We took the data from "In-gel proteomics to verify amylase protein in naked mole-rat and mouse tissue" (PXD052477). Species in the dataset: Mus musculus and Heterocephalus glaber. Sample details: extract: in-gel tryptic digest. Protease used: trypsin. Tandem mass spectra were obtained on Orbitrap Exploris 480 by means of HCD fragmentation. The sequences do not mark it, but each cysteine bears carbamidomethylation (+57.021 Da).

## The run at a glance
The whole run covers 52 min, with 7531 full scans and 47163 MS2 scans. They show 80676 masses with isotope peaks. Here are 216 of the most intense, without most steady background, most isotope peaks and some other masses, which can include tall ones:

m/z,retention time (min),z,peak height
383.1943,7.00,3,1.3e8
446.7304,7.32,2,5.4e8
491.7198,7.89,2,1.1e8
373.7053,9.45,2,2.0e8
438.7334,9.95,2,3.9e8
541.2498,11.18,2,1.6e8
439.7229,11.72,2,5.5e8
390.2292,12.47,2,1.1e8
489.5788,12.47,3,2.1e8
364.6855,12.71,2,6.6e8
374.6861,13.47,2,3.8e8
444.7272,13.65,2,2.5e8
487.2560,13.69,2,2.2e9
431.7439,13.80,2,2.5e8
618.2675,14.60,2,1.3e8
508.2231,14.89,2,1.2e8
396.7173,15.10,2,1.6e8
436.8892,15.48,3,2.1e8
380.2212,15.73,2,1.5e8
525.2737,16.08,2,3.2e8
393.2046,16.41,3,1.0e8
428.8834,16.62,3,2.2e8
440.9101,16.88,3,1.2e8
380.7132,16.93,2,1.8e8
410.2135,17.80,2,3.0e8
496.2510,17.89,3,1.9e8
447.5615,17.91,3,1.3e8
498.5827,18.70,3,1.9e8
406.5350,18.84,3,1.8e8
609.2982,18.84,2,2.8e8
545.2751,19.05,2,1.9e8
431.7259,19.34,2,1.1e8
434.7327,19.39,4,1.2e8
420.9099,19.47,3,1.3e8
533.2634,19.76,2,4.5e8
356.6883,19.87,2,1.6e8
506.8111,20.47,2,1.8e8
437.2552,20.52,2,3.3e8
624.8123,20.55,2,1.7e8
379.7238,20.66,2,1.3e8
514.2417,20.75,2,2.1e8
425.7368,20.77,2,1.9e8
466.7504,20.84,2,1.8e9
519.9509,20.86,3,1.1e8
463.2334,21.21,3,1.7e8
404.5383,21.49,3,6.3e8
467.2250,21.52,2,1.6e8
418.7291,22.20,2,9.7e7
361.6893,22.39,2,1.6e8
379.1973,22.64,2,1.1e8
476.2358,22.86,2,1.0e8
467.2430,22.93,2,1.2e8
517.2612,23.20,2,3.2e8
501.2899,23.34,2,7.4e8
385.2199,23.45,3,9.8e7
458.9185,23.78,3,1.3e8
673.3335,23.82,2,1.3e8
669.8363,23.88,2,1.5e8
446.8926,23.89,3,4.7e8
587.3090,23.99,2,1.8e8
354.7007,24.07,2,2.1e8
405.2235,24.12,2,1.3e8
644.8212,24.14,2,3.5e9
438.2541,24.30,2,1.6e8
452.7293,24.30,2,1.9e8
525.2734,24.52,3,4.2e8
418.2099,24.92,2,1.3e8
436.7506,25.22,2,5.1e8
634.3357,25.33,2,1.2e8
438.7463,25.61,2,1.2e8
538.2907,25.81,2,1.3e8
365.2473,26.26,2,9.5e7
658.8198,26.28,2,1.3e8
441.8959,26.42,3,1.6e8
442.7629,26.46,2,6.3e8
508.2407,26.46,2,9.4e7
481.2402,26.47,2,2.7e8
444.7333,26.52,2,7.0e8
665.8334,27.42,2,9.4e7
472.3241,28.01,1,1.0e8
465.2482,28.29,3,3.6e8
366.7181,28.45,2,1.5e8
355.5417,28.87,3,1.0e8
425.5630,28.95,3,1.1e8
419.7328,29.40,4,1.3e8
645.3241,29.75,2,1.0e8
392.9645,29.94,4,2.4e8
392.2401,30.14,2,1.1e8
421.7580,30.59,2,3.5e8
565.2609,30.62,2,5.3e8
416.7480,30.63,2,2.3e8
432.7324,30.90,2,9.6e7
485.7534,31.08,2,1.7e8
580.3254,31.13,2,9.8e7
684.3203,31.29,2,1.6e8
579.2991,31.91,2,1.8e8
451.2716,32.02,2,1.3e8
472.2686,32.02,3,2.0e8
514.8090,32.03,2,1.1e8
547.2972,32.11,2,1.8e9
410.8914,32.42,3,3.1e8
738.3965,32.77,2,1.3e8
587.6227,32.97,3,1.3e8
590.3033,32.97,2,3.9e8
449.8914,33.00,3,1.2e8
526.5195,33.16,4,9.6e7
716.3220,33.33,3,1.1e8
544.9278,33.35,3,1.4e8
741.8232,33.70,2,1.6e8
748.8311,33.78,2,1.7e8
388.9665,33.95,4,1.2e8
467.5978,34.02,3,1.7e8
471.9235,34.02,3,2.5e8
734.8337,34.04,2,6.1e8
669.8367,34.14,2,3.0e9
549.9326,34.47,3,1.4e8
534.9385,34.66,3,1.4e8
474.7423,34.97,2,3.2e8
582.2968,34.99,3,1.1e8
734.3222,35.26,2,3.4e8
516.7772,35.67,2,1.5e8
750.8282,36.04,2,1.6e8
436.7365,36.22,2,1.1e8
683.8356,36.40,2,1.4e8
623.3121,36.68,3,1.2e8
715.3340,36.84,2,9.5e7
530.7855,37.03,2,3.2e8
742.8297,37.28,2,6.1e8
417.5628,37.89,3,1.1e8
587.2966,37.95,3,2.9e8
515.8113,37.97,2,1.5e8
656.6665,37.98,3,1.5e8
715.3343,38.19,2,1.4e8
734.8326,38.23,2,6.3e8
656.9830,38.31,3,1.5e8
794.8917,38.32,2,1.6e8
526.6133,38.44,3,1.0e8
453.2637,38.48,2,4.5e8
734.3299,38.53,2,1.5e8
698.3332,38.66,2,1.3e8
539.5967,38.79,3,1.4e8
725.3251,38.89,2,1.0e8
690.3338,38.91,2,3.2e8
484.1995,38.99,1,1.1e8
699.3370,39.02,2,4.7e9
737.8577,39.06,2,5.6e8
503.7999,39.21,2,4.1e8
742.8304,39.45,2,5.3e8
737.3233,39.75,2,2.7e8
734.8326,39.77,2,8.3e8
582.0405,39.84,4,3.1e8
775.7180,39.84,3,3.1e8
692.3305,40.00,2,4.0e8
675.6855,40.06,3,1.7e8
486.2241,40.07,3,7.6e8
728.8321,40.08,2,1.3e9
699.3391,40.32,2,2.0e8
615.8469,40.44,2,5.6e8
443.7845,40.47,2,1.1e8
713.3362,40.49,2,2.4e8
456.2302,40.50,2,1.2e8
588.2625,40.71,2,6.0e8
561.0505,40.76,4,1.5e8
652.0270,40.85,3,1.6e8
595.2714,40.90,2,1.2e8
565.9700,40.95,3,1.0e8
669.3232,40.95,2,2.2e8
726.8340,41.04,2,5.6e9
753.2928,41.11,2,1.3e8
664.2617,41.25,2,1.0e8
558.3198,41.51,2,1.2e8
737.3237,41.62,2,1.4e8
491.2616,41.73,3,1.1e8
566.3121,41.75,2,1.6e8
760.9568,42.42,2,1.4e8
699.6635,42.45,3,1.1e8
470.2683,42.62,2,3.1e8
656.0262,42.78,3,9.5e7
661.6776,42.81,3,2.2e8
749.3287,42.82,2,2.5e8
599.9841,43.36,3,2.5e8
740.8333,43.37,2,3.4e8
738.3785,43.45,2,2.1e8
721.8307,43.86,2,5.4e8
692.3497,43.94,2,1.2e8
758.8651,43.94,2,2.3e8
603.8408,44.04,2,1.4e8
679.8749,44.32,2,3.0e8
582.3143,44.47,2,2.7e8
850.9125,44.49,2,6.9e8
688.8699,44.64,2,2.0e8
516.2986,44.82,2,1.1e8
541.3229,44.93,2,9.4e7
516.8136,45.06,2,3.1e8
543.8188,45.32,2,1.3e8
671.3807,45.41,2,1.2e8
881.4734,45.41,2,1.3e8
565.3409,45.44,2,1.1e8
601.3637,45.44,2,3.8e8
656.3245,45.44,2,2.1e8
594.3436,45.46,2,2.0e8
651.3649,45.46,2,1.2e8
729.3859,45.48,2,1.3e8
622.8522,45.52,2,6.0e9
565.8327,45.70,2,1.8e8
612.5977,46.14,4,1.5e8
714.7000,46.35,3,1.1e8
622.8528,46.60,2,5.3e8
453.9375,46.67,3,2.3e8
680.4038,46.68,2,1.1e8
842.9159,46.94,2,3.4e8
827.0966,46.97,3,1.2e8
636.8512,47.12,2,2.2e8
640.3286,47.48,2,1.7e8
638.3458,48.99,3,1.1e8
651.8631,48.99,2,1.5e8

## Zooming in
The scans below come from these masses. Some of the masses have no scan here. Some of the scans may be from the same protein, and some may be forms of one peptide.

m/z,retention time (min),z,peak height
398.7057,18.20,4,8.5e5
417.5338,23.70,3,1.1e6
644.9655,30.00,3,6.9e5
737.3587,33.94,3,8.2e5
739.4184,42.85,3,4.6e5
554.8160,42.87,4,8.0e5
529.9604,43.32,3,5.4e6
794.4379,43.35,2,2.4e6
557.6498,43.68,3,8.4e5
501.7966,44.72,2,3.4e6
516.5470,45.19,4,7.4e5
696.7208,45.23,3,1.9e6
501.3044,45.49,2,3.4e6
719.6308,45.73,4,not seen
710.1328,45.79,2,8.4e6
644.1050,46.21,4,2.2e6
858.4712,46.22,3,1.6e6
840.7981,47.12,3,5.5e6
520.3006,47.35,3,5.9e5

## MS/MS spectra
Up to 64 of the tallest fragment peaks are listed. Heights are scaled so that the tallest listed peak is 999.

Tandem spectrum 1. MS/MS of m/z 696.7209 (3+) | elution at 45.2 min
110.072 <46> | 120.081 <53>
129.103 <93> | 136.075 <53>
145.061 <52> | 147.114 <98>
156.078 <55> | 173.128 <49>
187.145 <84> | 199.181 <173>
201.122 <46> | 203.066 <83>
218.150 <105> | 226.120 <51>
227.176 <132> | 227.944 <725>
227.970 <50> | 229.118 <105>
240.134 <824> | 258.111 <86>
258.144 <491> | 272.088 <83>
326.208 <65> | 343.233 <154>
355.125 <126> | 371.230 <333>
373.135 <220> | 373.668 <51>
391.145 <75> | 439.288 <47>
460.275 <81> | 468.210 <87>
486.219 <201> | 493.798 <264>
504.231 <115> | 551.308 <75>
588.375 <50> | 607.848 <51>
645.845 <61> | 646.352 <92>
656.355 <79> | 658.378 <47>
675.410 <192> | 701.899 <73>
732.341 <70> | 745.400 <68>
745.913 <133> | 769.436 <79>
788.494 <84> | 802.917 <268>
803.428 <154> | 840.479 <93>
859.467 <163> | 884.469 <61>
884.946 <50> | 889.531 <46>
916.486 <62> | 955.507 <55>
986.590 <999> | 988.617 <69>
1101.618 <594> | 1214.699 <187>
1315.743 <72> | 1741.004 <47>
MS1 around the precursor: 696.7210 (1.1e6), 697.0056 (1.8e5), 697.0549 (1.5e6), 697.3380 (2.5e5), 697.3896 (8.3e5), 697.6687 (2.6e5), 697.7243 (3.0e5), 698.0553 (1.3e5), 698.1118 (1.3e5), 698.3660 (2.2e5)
Peak identities: y1 +K at 147.114 | y2 +A at 218.150 | y4 +EL at 460.275 | y5 +K at 588.375 | y6 +S at 675.410 | y7 +I at 788.494 | y8 +T at 889.531 | y9 +P at 986.590 | y9++ at 493.798 | y10 +D at 1101.618 | y10++ at 551.308 | y11 +I at 1214.699 | y11++ at 607.848 | y12 +T at 1315.743 | y12++ at 658.378 | y13++ +S at 701.899 | y14++ +S at 745.400 | y15++ +D at 802.917 | y16++ +I at 859.467 | b2 +GS at 145.061 | b3 +L at 258.144 | b4 +L at 371.230 | y1-H2O at 129.103 | y2-NH3 at 201.122 | b3-H2O at 240.134 | a4 at 343.233 | int. LL-CO at 199.181 | int. DS at 203.066 | int. LL at 227.176 | int. ID at 229.118 | int. DSST at 391.145
Putative peptide: GSLLIDSSTIDPTISKELAK
ID confidence: secure, 99%
From: 3-hydroxyisobutyrate dehydrogenase (HIBADH, A0A0P6J8T6, Heterocephalus glaber)

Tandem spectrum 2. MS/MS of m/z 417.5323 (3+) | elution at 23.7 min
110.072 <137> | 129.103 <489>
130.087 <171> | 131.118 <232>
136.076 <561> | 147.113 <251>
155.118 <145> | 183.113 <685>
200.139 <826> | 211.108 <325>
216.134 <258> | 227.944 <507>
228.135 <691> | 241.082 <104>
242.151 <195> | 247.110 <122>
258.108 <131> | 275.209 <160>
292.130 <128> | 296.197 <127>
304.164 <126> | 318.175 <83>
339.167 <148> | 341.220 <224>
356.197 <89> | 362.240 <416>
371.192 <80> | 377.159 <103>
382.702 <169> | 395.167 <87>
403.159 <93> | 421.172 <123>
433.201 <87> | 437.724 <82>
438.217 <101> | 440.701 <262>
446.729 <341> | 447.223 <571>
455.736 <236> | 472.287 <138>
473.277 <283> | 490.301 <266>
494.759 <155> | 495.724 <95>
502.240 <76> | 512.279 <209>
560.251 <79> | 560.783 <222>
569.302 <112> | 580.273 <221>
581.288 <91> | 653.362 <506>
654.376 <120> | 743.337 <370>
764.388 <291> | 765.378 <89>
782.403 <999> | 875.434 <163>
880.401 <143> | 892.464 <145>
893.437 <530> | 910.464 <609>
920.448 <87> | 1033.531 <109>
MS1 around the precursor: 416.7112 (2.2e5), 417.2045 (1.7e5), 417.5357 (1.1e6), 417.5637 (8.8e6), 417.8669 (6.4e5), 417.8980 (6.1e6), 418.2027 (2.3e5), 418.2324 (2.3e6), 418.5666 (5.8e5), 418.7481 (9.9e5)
Peak identities: y2 +ER at 304.164 | y3 +E at 433.201 | y4 +F at 580.273 | y5 +Y at 743.337 | y6 +H at 880.401 | y6++ at 440.701 | b3 +IEQ at 371.192 | y7-H2O++ at 495.724 | y8-H2O++ at 560.251 | imm(H) at 110.072 | imm(Y) at 136.076
Putative peptide: IEQHYFEER
ID confidence: probable, 85%
From: Metaxin-2 (MTX2, A0A0P6JBE8, Heterocephalus glaber)

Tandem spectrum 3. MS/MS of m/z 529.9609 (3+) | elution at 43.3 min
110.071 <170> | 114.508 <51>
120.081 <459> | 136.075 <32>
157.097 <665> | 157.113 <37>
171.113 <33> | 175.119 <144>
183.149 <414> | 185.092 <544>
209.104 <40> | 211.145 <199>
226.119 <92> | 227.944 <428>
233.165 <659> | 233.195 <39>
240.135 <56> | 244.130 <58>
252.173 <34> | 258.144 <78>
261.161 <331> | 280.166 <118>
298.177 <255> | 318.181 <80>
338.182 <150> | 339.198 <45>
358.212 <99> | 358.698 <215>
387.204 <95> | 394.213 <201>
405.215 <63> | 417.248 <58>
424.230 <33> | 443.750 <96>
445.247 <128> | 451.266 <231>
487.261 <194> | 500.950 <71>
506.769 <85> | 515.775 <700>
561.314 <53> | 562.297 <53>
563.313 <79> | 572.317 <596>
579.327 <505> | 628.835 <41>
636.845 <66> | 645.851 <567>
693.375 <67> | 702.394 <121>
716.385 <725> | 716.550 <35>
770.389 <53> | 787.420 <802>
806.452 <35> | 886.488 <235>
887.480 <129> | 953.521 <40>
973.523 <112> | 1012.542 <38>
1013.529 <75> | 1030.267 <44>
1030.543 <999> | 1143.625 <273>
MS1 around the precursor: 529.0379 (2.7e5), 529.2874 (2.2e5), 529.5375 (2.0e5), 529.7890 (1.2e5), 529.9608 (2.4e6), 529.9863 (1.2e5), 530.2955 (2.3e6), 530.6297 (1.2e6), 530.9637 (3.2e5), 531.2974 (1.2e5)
Peak identities: y1 +R at 175.119 | y2 +Y at 338.182 | y3 +I at 451.266 | y4 +Q at 579.327 | y5 +H at 716.385 | y5++ at 358.698 | y6 +A at 787.420 | y6++ at 394.213 | y7 +V at 886.488 | y7++ at 443.750 | y8 +S at 973.523 | y8++ at 487.261 | y9 +G at 1030.543 | y9++ at 515.775 | y10 +L at 1143.625 | y10++ at 572.317 | y11++ +F at 645.851 | y13+++ +PI at 500.950 | b2 +SP at 185.092 | b3 +I at 298.177 | b4 +F at 445.247 | y4-H2O at 561.314 | y4-NH3 at 562.297 | y6-NH3 at 770.389 | y9-H2O at 1012.542 | y9-H2O++ at 506.769 | y10-H2O++ at 563.313 | y11-H2O++ at 636.845 | b3-H2O at 280.166 | a2 at 157.097 | a4 at 417.248 | int. LG at 171.113 | int. PI-CO at 183.149 | int. AH at 209.104 | int. PI at 211.145 | int. GSV-H2O at 226.119 | int. IF-CO at 233.165 | int. LGS-H2O at 240.135 | int. GSV at 244.130 | int. LGS at 258.144 | int. IF at 261.161 | int. FLG at 318.181 | int. PIF at 358.212 | int. QIY at 405.215 | imm(H) at 110.071 | imm(F) at 120.081 | imm(Y) at 136.075
Putative peptide: SPIFLGSVAHQIYR
ID confidence: secure, 99%
From: 3-hydroxyisobutyrate dehydrogenase (HIBADH, A0A0P6J8T6, Heterocephalus glaber)

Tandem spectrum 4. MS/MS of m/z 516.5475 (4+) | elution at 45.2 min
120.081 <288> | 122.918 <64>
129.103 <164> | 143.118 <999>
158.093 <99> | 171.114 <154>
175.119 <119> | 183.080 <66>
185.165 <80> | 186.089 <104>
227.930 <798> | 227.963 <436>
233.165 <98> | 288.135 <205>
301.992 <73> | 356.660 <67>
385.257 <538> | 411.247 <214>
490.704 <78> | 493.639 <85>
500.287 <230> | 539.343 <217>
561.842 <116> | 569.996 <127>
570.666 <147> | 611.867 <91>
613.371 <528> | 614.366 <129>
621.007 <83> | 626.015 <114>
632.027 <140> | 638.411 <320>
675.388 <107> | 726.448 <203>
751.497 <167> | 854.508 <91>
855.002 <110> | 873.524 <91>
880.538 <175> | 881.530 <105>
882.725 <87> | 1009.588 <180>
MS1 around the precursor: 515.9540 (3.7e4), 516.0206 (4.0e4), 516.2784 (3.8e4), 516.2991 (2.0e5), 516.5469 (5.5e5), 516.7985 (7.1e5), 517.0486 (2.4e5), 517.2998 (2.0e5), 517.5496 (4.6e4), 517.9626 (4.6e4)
Peak identities: y1 +R at 175.119 | y3 +HV at 411.247 | y4 +K at 539.343 | y5 +V at 638.411 | y6 +I at 751.497 | y7 +E at 880.538 | y8 +E at 1009.588 | y9++ +L at 561.842 | y11++ +QV at 675.388 | y14++ +TEK at 854.508 | y14+++ at 569.996 | b2 +GI at 171.114 | y1-NH3 at 158.093 | a2 at 143.118 | y14++ isotope at 855.002
Putative peptide: GINATEKQVLEEIVKHVR
ID confidence: secure, 99%
From: Acyl-CoA synthetase short-chain family member 3, mitochondrial (ACSS3, A0A0P6K752, Heterocephalus glaber)

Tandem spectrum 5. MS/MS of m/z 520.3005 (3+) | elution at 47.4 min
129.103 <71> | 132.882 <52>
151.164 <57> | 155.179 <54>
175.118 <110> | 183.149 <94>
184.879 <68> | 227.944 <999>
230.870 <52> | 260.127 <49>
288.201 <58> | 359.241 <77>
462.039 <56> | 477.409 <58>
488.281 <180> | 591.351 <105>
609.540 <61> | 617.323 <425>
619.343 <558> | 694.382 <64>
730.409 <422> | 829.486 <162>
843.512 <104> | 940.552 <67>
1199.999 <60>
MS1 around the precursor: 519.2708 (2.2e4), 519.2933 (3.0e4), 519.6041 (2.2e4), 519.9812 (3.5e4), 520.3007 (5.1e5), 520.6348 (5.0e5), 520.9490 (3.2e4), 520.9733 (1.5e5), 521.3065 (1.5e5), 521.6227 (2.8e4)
Peak identities: y1 +R at 175.118 | y2 +L at 288.201 | y3 +A at 359.241 | y4 +E at 488.281 | y5 +E at 617.323 | y6 +L at 730.409 | y8 +PL at 940.552 | b5 at 619.343 | b7 +PL at 829.486 | a5 at 591.351
Putative peptide: KVEYVPLLEEALR
ID confidence: secure, 99%
From: Acyl-CoA synthetase short-chain family member 3, mitochondrial (ACSS3, A0A0P6K752, Heterocephalus glaber)

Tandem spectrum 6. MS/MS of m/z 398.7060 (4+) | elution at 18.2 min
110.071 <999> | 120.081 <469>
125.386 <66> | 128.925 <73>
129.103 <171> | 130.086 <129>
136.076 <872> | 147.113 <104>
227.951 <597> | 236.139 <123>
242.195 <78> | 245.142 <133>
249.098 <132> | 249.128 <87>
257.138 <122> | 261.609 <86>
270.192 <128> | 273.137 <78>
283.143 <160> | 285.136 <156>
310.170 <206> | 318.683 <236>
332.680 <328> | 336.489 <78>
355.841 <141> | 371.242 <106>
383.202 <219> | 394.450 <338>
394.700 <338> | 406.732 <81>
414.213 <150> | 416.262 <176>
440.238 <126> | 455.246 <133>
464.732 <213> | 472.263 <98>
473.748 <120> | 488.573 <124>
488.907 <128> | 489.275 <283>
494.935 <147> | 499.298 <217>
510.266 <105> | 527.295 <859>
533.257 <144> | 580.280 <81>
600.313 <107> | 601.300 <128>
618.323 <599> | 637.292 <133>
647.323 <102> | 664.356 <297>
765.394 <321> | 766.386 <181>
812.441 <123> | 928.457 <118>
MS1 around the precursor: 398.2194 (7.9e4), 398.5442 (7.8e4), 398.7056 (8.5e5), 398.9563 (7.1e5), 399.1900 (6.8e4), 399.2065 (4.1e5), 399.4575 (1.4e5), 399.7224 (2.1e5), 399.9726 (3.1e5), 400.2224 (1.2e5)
Peak identities: y1 +K at 147.113 | y4 +ERG at 489.275 | y4++ at 245.142 | y5 +E at 618.323 | y6 +F at 765.394 | y6++ at 383.202 | y7 +Y at 928.457 | y7++ at 464.732 | y8++ +H at 533.257 | y8+++ at 355.841 | b2 +RI at 270.192 | b4 +EQ at 527.295 | b5 +H at 664.356 | b5++ at 332.680 | b6++ +Y at 414.213 | y1-H2O at 129.103 | y1-NH3 at 130.086 | y4-H2O++ at 236.139 | y5-H2O at 600.313 | y5-NH3 at 601.300 | b4-NH3 at 510.266 | b5-NH3 at 647.323 | a2 at 242.195 | a3 at 371.242 | a4 at 499.298 | p-NH3++++ at 394.450 | imm(H) at 110.071 | imm(F) at 120.081 | imm(Y) at 136.076 | p-NH3++++ isotope at 394.700
Putative peptide: RIEQHYFEERGK
ID confidence: secure, 99%
From: Metaxin-2 (MTX2, A0A0P6JBE8, Heterocephalus glaber)

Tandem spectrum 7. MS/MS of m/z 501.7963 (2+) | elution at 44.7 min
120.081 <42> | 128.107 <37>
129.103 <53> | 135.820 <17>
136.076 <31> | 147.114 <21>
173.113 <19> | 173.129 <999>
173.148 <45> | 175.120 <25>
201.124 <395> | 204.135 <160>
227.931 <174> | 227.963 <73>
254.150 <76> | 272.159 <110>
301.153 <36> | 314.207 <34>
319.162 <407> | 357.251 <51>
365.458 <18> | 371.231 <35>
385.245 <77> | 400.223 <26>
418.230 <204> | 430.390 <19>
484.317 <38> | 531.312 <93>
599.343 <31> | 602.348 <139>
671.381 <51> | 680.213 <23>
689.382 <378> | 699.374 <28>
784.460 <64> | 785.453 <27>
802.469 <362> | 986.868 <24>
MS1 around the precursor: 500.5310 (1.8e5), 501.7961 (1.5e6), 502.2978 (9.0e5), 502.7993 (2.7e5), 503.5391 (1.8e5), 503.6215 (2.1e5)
Peak identities: y1 +K at 147.114 | y2 +G at 204.135 | y3 +N(deam) at 319.162 | y4 +V at 418.230 | y5 +L at 531.312 | y6 +A at 602.348 | y7 +S at 689.382 | y8 +L at 802.469 | b2 +SI at 201.124 | b3 +L at 314.207 | y1-H2O at 129.103 | y3-H2O at 301.153 | y4-H2O at 400.223 | y7-H2O at 671.381 | y8-H2O at 784.460 | y8-NH3 at 785.453 | a2 at 173.129 | int. LSA-H2O at 254.150 | int. LSA at 272.159 | int. SALV at 371.231 | int. ILSA at 385.245
Putative peptide: SILSALVN(deam)GK
ID confidence: secure, 99%
From: Acyl-CoA synthetase short-chain family member 3, mitochondrial (ACSS3, A0A0P6K752, Heterocephalus glaber)

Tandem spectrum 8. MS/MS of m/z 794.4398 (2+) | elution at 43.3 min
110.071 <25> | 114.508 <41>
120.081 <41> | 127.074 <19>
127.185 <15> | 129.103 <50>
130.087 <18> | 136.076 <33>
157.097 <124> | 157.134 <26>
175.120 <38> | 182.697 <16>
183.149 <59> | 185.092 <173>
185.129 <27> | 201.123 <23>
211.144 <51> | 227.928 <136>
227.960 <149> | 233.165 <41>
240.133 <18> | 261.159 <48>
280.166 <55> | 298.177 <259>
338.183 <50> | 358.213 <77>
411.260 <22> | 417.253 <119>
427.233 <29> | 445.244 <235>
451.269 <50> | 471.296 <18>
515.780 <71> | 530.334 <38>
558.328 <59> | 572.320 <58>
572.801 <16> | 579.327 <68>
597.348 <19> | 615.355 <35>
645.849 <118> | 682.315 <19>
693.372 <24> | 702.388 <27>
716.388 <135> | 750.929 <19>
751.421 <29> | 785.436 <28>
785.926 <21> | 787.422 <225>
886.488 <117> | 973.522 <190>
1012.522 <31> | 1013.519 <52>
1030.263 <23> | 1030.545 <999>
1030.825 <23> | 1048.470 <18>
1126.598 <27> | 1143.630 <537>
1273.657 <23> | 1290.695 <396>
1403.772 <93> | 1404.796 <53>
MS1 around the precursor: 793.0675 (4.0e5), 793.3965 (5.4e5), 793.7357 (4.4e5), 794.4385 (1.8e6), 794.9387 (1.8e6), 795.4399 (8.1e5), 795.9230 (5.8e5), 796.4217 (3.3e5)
The same neutral mass as scan 3, in a different charge state and at about the same time. Recurring here: that scan's y6, y7, y8, y9, y9++, y10, y10++ and y11++.
Peak identities: y1 +R at 175.120 | y2 +Y at 338.183 | y3 +I at 451.269 | y4 +Q at 579.327 | y5 +H at 716.388 | y6 +A at 787.422 | y7 +V at 886.488 | y8 +S at 973.522 | y9 +G at 1030.545 | y9++ at 515.780 | y10 +L at 1143.630 | y10++ at 572.320 | y11 +F at 1290.695 | y11++ at 645.849 | y12 +I at 1403.772 | y13++ +P at 750.929 | b2 +SP at 185.092 | b3 +I at 298.177 | b4 +F at 445.244 | b5 +L at 558.328 | b6 +G at 615.355 | b7 +S at 702.388 | y9-H2O at 1012.522 | y9-NH3 at 1013.519 | y10-NH3 at 1126.598 | y11-NH3 at 1273.657 | b3-H2O at 280.166 | b4-H2O at 427.233 | b6-H2O at 597.348 | a2 at 157.097 | a4 at 417.253 | a5 at 530.334 | p-H2O++ at 785.436 | p-NH3++ at 785.926 | int. PI-CO at 183.149 | int. PI at 211.144 | int. IF-CO at 233.165 | int. IF at 261.159 | int. PIF at 358.213 | int. PIFL at 471.296 | imm(H) at 110.071 | imm(F) at 120.081 | imm(Y) at 136.076
Putative peptide: SPIFLGSVAHQIYR
ID confidence: secure, 99%
From: 3-hydroxyisobutyrate dehydrogenase (HIBADH, A0A0P6J8T6, Heterocephalus glaber)

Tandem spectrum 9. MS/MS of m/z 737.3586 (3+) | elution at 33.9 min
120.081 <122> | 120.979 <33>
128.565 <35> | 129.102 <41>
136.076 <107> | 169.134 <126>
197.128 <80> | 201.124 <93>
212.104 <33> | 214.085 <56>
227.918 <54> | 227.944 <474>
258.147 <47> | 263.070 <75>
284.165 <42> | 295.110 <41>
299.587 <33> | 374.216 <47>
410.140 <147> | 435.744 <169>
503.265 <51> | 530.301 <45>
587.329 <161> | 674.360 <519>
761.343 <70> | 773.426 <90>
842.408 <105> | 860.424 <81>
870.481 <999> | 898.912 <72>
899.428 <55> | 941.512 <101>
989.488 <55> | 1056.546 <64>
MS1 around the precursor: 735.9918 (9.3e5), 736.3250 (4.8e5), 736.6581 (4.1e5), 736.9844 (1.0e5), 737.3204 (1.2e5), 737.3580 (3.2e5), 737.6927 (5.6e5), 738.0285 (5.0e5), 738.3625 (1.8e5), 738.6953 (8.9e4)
Peak identities: y4 at 374.216 | y6 +GV at 530.301 | y7 +G at 587.329 | y8 +S at 674.360 | y9 +V at 773.426 | y10 +P at 870.481 | y10++ at 435.744 | y11 +A at 941.512 | y12 +D at 1056.546 | b7 at 761.343 | b8 +V at 860.424 | b8-H2O at 842.408 | b9-H2O at 989.488 | a2 at 201.124 | int. PV-CO at 169.134 | int. PV at 197.128 | int. EK at 258.147 | int. M(ox)D at 263.070 | int. FM(ox) at 295.110 | int. FM(ox)D at 410.140 | imm(F) at 120.081
Putative peptide: EVEKM(ox)GAVFM(ox)DAPVSGGVGAAR
ID confidence: probable, 90%
From: 3-hydroxyisobutyrate dehydrogenase (HIBADH, A0A0P6J8T6, Heterocephalus glaber)

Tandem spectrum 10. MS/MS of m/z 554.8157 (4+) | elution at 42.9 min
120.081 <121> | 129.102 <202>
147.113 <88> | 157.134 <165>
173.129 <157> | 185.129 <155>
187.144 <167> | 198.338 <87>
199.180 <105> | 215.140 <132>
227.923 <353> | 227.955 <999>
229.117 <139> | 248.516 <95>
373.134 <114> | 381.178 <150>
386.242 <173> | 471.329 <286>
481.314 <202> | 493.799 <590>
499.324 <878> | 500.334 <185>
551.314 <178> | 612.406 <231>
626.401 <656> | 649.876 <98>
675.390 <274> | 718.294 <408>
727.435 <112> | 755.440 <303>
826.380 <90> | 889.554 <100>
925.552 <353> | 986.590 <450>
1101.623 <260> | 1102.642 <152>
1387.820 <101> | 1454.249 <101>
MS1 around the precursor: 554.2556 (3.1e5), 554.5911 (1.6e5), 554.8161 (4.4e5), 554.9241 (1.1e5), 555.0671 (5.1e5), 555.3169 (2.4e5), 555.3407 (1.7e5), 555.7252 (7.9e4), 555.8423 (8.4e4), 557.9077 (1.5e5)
Compared with scan 1, this peptide measures about 128.09 Da heavier. The peaks in common include scan 1's y1, y9, y9++, y10 and y10++. Shifted by that mass: that scan's b3 to 386.242 (b4 here), b4 to 499.324 (b5 here).
Peak identities: y1 +K at 147.113 | y9 at 986.590 | y9++ at 493.799 | y10 +D at 1101.623 | y10++ at 551.314 | b4 at 386.242 | b5 +L at 499.324 | b6 +I at 612.406 | b7 +D at 727.435 | y1-H2O at 129.102 | y12-NH3++ at 649.876 | b5-H2O at 481.314 | a5 at 471.329
Putative peptide: KGSLLIDSSTIDPTISKELAK
ID confidence: probable, 90%
From: 3-hydroxyisobutyrate dehydrogenase (HIBADH, A0A0P6J8T6, Heterocephalus glaber)

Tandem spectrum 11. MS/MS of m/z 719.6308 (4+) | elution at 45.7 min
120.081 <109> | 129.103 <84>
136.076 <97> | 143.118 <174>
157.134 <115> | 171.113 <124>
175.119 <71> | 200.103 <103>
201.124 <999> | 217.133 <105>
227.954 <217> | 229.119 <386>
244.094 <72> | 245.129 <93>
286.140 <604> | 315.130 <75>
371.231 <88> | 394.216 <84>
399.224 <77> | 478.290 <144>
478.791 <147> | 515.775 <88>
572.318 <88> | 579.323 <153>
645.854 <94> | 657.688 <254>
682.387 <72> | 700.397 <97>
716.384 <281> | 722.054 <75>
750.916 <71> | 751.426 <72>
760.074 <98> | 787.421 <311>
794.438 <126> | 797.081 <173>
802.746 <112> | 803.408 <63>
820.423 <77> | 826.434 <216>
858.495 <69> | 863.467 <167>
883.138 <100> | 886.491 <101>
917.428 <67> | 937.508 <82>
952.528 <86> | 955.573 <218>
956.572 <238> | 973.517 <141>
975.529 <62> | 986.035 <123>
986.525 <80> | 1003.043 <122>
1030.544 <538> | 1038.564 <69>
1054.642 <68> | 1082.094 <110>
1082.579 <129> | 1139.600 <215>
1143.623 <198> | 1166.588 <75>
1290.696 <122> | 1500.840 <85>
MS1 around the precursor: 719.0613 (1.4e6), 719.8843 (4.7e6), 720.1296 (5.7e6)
Relative to scan 8, this peptide measures about 1287.63 Da heavier. Recurring here: scan 8's y8, y9, y9++, y10, y10++, y11, y11++ and y13++.
Peak identities: y1 +R at 175.119 | y4 +QIY at 579.323 | y5 +H at 716.384 | y6 +A at 787.421 | y6++ at 394.216 | y7 +V at 886.491 | y8 +S at 973.517 | y9 +G at 1030.544 | y9++ at 515.775 | y10 +L at 1143.623 | y10++ at 572.318 | y11 +F at 1290.696 | y11++ at 645.854 | y13 +PI at 1500.840 | y13++ at 750.916 | y14++ +S at 794.438 | y15++ +K at 858.495 | y17++ +ST at 952.528 | y18++ +T at 1003.043 | y19++ +A at 1038.564 | y20++ +S at 1082.094 | y21++ +D at 1139.600 | y21+++ at 760.074 | y22+++ +Q at 802.746 | y23+++ +A at 826.434 | y25+++ +GL at 883.138 | b2 +DL at 229.119 | b3 +G at 286.140 | b4 +L at 399.224 | a2 at 201.124 | a4 at 371.231 | int. LG-CO at 143.118 | int. LG at 171.113 | int. AQ at 200.103 | int. QD at 244.094 | int. AQD at 315.130 | imm(F) at 120.081 | imm(Y) at 136.076
Putative peptide: DLGLAQDSATSTKSPIFLGSVAHQIYR
ID confidence: secure, 99%
From: 3-hydroxyisobutyrate dehydrogenase (HIBADH, A0A0P6J8T6, Heterocephalus glaber)

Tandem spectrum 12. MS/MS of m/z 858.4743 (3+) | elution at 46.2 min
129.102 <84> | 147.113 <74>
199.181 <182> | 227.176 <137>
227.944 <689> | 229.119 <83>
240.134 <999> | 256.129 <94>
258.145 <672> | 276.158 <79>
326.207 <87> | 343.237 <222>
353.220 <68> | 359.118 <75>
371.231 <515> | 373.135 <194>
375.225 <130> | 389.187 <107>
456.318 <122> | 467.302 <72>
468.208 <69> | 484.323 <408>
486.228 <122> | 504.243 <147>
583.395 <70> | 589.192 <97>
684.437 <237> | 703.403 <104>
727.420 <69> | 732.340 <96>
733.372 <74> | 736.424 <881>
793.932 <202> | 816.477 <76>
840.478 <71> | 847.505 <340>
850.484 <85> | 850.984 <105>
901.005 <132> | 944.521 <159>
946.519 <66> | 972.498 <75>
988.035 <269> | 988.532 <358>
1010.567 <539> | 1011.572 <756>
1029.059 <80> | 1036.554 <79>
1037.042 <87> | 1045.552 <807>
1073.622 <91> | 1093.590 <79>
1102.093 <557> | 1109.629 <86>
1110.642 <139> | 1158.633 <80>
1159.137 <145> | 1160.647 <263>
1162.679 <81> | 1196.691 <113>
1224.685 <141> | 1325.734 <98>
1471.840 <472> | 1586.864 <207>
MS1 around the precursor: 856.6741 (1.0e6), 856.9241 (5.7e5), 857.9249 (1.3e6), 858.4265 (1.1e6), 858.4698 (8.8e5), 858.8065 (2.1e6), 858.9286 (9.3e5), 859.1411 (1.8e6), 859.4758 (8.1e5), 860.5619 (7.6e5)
Against scan 1, this peptide measures about 485.26 Da heavier. Recurring here: scan 1's b3, b4 and y1. Shifted by that mass, divided by the ion's charge: scan 1's y2 to 703.403 (y6 here), y5 to 1073.622 (y9 here), y6 to 1160.647 (y10 here), y9 to 1471.840 (y13 here), y9++ to 736.424 (y13++ here).
Peak identities: y1 +K at 147.113 | y2 +E at 276.158 | y3 +V at 375.225 | y6 +AKE at 703.403 | y7 +L at 816.477 | y9 +KE at 1073.622 | y10 +S at 1160.647 | y13 +PTI at 1471.840 | y13++ at 736.424 | y14 +D at 1586.864 | y14++ at 793.932 | y15++ +I at 850.484 | y16++ +T at 901.005 | y17++ +S at 944.521 | y18++ +S at 988.035 | y19++ +D at 1045.552 | y20++ +I at 1102.093 | y21++ +L at 1158.633 | b3 +GSL at 258.145 | b4 +L at 371.231 | y1-H2O at 129.102 | y13-H2O++ at 727.420 | y19-H2O++ at 1036.554 | y19-NH3++ at 1037.042 | y20-NH3++ at 1093.590 | b3-H2O at 240.134 | b4-H2O at 353.220 | a4 at 343.237 | int. LL-CO at 199.181 | int. LL at 227.176 | int. ID at 229.119 | y15++ isotope at 850.984 | y18++ isotope at 988.532 | y21++ isotope at 1159.137
Putative peptide: GSLLIDSSTIDPTISKELAKEVEK
ID confidence: secure, 99%
From: 3-hydroxyisobutyrate dehydrogenase (HIBADH, A0A0P6J8T6, Heterocephalus glaber)

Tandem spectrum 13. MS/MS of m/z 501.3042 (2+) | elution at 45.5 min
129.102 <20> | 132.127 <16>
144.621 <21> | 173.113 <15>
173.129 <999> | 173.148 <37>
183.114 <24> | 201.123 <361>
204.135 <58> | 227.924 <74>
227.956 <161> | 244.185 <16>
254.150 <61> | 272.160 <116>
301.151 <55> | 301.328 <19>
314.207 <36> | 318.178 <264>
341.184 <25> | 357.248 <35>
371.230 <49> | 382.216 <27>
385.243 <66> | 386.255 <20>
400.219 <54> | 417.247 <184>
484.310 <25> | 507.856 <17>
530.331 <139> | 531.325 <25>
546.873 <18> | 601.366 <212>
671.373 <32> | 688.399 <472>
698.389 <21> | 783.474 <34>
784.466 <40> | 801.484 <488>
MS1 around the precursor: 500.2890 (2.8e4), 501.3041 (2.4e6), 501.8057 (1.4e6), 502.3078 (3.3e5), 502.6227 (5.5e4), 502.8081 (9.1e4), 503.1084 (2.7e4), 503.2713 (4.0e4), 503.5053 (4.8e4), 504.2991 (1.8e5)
Against scan 7, this peptide measures about 0.98 Da lighter. The peaks in common include that scan's b2, b3 and y2. Moved by the same mass: that scan's y3 to 318.178, y4 to 417.247, y5 to 530.331, y6 to 601.366, y7 to 688.399.
Peak identities: y2 +GK at 204.135 | y3 +N at 318.178 | y4 +V at 417.247 | y5 +L at 530.331 | y6 +A at 601.366 | y7 +S at 688.399 | y8 +L at 801.484 | b2 +SI at 201.123 | b3 +L at 314.207 | y1-H2O at 129.102 | y3-NH3 at 301.151 | y4-NH3 at 400.219 | y7-NH3 at 671.373 | y8-H2O at 783.474 | b2-H2O at 183.114 | a2 at 173.129 | int. LSA-H2O at 254.150 | int. LSA at 272.160 | int. SALV at 371.230 | int. ILSA at 385.243
Putative peptide: SILSALVNGK
ID confidence: secure, 99%
From: Acyl-CoA synthetase short-chain family member 3, mitochondrial (ACSS3, A0A0P6K752, Heterocephalus glaber)

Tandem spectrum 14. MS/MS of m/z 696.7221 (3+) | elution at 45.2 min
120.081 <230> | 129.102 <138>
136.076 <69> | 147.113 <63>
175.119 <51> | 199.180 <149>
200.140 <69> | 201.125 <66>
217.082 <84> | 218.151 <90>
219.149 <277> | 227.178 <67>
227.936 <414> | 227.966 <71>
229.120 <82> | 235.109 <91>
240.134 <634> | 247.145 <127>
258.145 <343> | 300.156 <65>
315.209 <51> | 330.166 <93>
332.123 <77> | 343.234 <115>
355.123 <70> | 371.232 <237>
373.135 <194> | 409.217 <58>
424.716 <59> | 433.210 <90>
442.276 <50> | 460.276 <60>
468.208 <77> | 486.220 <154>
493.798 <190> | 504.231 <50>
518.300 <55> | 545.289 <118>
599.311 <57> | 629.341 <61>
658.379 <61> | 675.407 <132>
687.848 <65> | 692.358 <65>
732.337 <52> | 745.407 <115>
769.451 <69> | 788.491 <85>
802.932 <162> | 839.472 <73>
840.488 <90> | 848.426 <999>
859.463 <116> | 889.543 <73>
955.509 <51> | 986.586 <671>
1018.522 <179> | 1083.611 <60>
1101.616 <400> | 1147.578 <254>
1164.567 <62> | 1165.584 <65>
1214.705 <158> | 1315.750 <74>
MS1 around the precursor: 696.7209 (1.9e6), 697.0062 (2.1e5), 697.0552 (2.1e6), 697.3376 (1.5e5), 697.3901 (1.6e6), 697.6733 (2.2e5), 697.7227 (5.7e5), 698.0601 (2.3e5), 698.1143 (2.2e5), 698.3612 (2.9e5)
Same precursor as scan 1 and at about the same time. The peaks in common include scan 1's y9++, y10, y11, y12, y12++, y14++, y15++ and y16++.
Peak identities: y1 +K at 147.113 | y2 +A at 218.151 | y4 +EL at 460.276 | y6 +SK at 675.407 | y7 +I at 788.491 | y8 +T at 889.543 | y9 +P at 986.586 | y9++ at 493.798 | y10 +D at 1101.616 | y11 +I at 1214.705 | y12 +T at 1315.750 | y12++ at 658.379 | y14++ +SS at 745.407 | y15++ +D at 802.932 | y16++ +I at 859.463 | b3 +GSL at 258.145 | b4 +L at 371.232 | y1-H2O at 129.102 | y2-H2O at 200.140 | y2-NH3 at 201.125 | y10-H2O at 1083.611 | b3-H2O at 240.134 | a4 at 343.234 | int. LL-CO at 199.180 | int. LL at 227.178 | int. ID at 229.120 | int. TID at 330.166
Putative peptide: GSLLIDSSTIDPTISKELAK
ID confidence: secure, 99%
From: 3-hydroxyisobutyrate dehydrogenase (HIBADH, A0A0P6J8T6, Heterocephalus glaber)

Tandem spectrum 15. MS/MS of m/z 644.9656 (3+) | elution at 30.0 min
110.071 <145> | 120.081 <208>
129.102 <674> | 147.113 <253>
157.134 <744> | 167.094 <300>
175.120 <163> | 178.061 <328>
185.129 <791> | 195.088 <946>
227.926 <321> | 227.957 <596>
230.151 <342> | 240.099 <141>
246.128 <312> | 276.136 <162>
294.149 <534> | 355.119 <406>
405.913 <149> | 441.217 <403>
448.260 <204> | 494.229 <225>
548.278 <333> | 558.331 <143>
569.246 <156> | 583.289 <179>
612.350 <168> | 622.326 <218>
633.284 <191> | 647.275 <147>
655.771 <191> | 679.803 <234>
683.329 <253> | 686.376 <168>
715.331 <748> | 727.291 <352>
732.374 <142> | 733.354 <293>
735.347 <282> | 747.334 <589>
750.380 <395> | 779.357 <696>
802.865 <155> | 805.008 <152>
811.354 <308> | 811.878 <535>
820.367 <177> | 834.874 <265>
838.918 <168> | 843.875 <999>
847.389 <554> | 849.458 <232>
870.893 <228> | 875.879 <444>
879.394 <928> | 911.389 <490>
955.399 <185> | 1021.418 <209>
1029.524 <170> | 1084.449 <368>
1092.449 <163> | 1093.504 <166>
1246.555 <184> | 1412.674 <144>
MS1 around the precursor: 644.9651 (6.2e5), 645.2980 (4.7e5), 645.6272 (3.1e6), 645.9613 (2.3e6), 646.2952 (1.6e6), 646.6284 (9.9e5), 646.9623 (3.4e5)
Peak identities: y1 +K at 147.113 | y2 +M(ox) at 294.149 | y4 +AE at 494.229 | y5 +K at 622.326 | y6 +Q at 750.380 | y7 +V at 849.458 | y9 +DE at 1093.504 | y13++ at 733.354 | b2 +GH at 195.088 | b3 +C at 355.119 | b3++ at 178.061 | b7 at 727.291 | b9 +LD at 955.399 | b10 +E at 1084.449 | b15++ at 820.367 | y1-H2O at 129.102 | y2-CH4SO at 230.151 | y5-CH4SO at 558.331 | y6-H2O at 732.374 | y9-CH4SO at 1029.524 | b12-H2O++ at 647.275 | b14-NH3++ at 747.334 | b15-H2O++ at 811.354 | a2 at 167.094 | imm(H) at 110.071
Putative peptide: GHCLSDGLDEVQKAEM(ox)K
ID confidence: secure, 99%
From: Metaxin-2 (MTX2, A0A0P6JBE8, Heterocephalus glaber)

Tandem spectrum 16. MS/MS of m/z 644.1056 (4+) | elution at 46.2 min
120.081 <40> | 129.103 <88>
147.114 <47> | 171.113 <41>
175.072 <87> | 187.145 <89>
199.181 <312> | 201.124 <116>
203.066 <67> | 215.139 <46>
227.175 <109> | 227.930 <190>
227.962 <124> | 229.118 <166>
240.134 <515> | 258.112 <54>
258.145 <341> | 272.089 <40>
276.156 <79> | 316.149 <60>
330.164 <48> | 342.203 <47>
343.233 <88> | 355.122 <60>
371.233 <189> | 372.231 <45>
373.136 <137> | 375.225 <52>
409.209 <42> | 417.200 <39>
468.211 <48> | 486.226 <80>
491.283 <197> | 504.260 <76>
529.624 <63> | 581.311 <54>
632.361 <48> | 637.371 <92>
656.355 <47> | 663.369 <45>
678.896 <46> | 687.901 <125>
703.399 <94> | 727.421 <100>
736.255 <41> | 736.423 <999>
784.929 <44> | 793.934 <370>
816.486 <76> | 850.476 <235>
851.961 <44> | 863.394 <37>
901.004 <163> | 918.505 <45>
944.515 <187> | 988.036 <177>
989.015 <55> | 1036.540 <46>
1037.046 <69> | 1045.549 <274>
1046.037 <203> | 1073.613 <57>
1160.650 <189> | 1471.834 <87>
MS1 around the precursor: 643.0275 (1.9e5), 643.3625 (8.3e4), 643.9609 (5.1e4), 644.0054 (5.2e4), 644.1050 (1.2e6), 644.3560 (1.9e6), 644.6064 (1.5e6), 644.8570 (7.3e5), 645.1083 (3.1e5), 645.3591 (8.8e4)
Same neutral mass as scan 12, in a different charge state and at about the same time. Recurring here: that scan's y13, y13++, y14++, y15++, y16++, y17++, y18++ and y19++.
Peak identities: y1 +K at 147.114 | y2 +E at 276.156 | y3 +V at 375.225 | y4 +E at 504.260 | y5 +K at 632.361 | y6 +A at 703.399 | y7 +L at 816.486 | y9 +KE at 1073.613 | y10 +S at 1160.650 | y11++ +I at 637.371 | y12++ +T at 687.901 | y13 +P at 1471.834 | y13++ at 736.423 | y13+++ at 491.283 | y14++ +D at 793.934 | y14+++ at 529.624 | y15++ +I at 850.476 | y16++ +T at 901.004 | y17++ +S at 944.515 | y18++ +S at 988.036 | y19++ +D at 1045.549 | b3 +GSL at 258.145 | b4 +L at 371.233 | y1-H2O at 129.103 | y12-H2O++ at 678.896 | y13-H2O++ at 727.421 | y14-H2O++ at 784.929 | y19-H2O++ at 1036.540 | y19-NH3++ at 1037.046 | b3-H2O at 240.134 | a4 at 343.233 | int. SS at 175.072 | int. TI-CO at 187.145 | int. LL-CO at 199.181 | int. SL at 201.124 | int. DS at 203.066 | int. TI at 215.139 | int. LL at 227.175 | int. ID at 229.118 | int. IDS at 316.149 | int. TID at 330.164 | int. LID at 342.203 | int. STID at 417.200
Putative peptide: GSLLIDSSTIDPTISKELAKEVEK
ID confidence: secure, 99%
From: 3-hydroxyisobutyrate dehydrogenase (HIBADH, A0A0P6J8T6, Heterocephalus glaber)

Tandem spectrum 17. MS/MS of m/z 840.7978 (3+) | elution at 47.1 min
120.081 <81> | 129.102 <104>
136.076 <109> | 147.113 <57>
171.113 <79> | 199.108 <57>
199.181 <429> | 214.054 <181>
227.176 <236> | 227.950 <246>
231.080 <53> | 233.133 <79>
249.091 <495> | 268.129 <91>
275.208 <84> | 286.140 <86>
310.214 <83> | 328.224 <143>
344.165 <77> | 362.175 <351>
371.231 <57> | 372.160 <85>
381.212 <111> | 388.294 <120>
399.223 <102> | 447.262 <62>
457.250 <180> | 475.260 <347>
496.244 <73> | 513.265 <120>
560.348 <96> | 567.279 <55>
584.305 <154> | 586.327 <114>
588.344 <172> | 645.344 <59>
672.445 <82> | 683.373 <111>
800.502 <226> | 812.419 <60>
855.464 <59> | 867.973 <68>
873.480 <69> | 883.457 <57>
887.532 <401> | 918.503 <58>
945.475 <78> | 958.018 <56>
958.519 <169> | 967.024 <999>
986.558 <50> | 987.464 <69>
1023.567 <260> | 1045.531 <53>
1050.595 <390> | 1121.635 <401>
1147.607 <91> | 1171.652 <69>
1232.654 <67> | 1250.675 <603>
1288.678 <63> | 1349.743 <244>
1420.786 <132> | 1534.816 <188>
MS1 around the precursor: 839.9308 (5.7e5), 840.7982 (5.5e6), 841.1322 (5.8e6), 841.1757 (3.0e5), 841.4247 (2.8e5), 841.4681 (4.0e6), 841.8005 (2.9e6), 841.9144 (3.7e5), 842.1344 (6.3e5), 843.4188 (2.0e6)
Peak identities: y1 +K at 147.113 | y2 +K at 275.208 | y3 +L at 388.294 | y6 +NGI at 672.445 | y8 +GA at 800.502 | y9 +S at 887.532 | y10 +Y at 1050.595 | y11 +A at 1121.635 | y12 +E at 1250.675 | y13 +V at 1349.743 | y14 +A at 1420.786 | y15 +N at 1534.816 | y17++ +SI at 867.973 | y18++ +T at 918.503 | y19++ +P at 967.024 | y20++ +L at 1023.567 | y22++ +TM(ox) at 1147.607 | b2 +II at 227.176 | b3 +T at 328.224 | b4 +M(ox) at 475.260 | b5 +L at 588.344 | b8 +PTS at 873.480 | b9 +I at 986.558 | b11 +NA at 1171.652 | y1-H2O at 129.102 | y12-H2O at 1232.654 | y19-H2O++ at 958.018 | y19-NH3++ at 958.519 | b3-H2O at 310.214 | b4-H2O at 457.250 | b8-H2O at 855.464 | a2 at 199.181 | a4 at 447.262 | a5 at 560.348 | int. AV at 171.113 | int. PT at 199.108 | int. TM(ox)-H2O at 231.080 | int. TM(ox) at 249.091 | int. PTS-H2O at 268.129 | int. PTS at 286.140 | int. ITM(ox)-H2O at 344.165 | int. ITM(ox) at 362.175 | int. LPTS at 399.223 | int. PTSIN at 513.265 | int. PTSINA at 584.305 | imm(Y) at 136.076
Putative peptide: IITM(ox)LPTSINAVEAYSGANGILKK
ID confidence: secure, 99%
From: 3-hydroxyisobutyrate dehydrogenase (HIBADH, A0A0P6J8T6, Heterocephalus glaber)

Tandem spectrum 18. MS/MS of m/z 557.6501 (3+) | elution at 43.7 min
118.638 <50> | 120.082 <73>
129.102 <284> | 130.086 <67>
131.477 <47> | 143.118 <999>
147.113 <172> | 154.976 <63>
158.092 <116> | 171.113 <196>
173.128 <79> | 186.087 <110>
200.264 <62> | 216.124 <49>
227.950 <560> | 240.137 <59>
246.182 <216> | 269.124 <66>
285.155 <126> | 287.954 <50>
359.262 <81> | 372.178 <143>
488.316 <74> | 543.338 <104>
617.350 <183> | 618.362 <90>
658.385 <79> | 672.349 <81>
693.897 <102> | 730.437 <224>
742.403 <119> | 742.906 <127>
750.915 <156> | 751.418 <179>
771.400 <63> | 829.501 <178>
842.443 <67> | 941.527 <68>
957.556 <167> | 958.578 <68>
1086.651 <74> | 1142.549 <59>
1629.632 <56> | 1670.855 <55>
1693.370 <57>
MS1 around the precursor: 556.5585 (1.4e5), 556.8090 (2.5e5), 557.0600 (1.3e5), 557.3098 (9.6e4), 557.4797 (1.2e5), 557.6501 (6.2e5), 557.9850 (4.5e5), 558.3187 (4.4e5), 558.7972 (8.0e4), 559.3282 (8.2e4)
Against scan 4, this peptide measures about 392.23 Da lighter. The peaks in common include that scan's b2. Moved by the same mass: scan 4's y4 to 147.113 (y1 here), y5 to 246.182 (y2 here), y6 to 359.262 (y3 here), y7 to 488.316 (y4 here), y8 to 617.350 (y5 here).
Peak identities: y1 +K at 147.113 | y2 +V at 246.182 | y3 +I at 359.262 | y4 +E at 488.316 | y5 +E at 617.350 | y6 +L at 730.437 | y7 +V at 829.501 | y8 +Q at 957.556 | y9++ +K at 543.338 | y11++ +TE at 658.385 | y12++ +A at 693.897 | y13++ +N at 750.915 | b2 +GI at 171.113 | b3 +N at 285.155 | b8 at 842.443 | y1-H2O at 129.102 | y1-NH3 at 130.086 | y13-NH3++ at 742.403 | a2 at 143.118 | int. NA-CO at 158.092 | int. NA at 186.087 | int. LEE at 372.178 | y13-NH3++ isotope at 742.906 | y13++ isotope at 751.418
Putative peptide: GINATEKQVLEEIVK
ID confidence: secure, 99%
From: Acyl-CoA synthetase short-chain family member 3, mitochondrial (ACSS3, A0A0P6K752, Heterocephalus glaber)

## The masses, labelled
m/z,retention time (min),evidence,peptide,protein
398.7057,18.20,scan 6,RIEQHYFEERGK,MTX2
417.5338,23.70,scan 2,IEQHYFEER,MTX2
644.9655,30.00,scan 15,GHCLSDGLDEVQKAEM(ox)K,MTX2
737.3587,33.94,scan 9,EVEKM(ox)GAVFM(ox)DAPVSGGVGAAR,HIBADH
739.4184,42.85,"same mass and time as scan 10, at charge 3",KGSLLIDSSTIDPTISKELAK,HIBADH
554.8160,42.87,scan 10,KGSLLIDSSTIDPTISKELAK,HIBADH
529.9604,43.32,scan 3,SPIFLGSVAHQIYR,HIBADH
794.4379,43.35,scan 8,SPIFLGSVAHQIYR,HIBADH
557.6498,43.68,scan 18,GINATEKQVLEEIVK,ACSS3
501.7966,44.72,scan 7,SILSALVN(deam)GK,ACSS3
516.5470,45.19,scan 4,GINATEKQVLEEIVKHVR,ACSS3
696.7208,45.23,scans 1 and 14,GSLLIDSSTIDPTISKELAK,HIBADH
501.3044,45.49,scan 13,SILSALVNGK,ACSS3
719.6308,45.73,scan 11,DLGLAQDSATSTKSPIFLGSVAHQIYR,HIBADH
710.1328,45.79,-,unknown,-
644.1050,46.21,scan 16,GSLLIDSSTIDPTISKELAKEVEK,HIBADH
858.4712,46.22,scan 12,GSLLIDSSTIDPTISKELAKEVEK,HIBADH
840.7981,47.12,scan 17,IITM(ox)LPTSINAVEAYSGANGILKK,HIBADH
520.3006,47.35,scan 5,KVEYVPLLEEALR,ACSS3

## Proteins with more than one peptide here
- Scans 1, 3, 8, 9, 10, 11, 12, 14, 16 and 17: 7 peptides of 3-hydroxyisobutyrate dehydrogenase (HIBADH, A0A0P6J8T6, Heterocephalus glaber). These scans cover residues 99-122, 125-167 and 285-311 of its 336 residues.
- Scans 2, 6 and 15: 3 peptides of Metaxin-2 (MTX2, A0A0P6JBE8, Heterocephalus glaber). These scans cover residues 96-112 and 248-259 of its 263 residues.
- Scans 4, 5, 7, 13 and 18: 4 peptides of Acyl-CoA synthetase short-chain family member 3, mitochondrial (ACSS3, A0A0P6K752, Heterocephalus glaber). These scans cover residues 230-242, 606-623 and 652-661 of its 686 residues.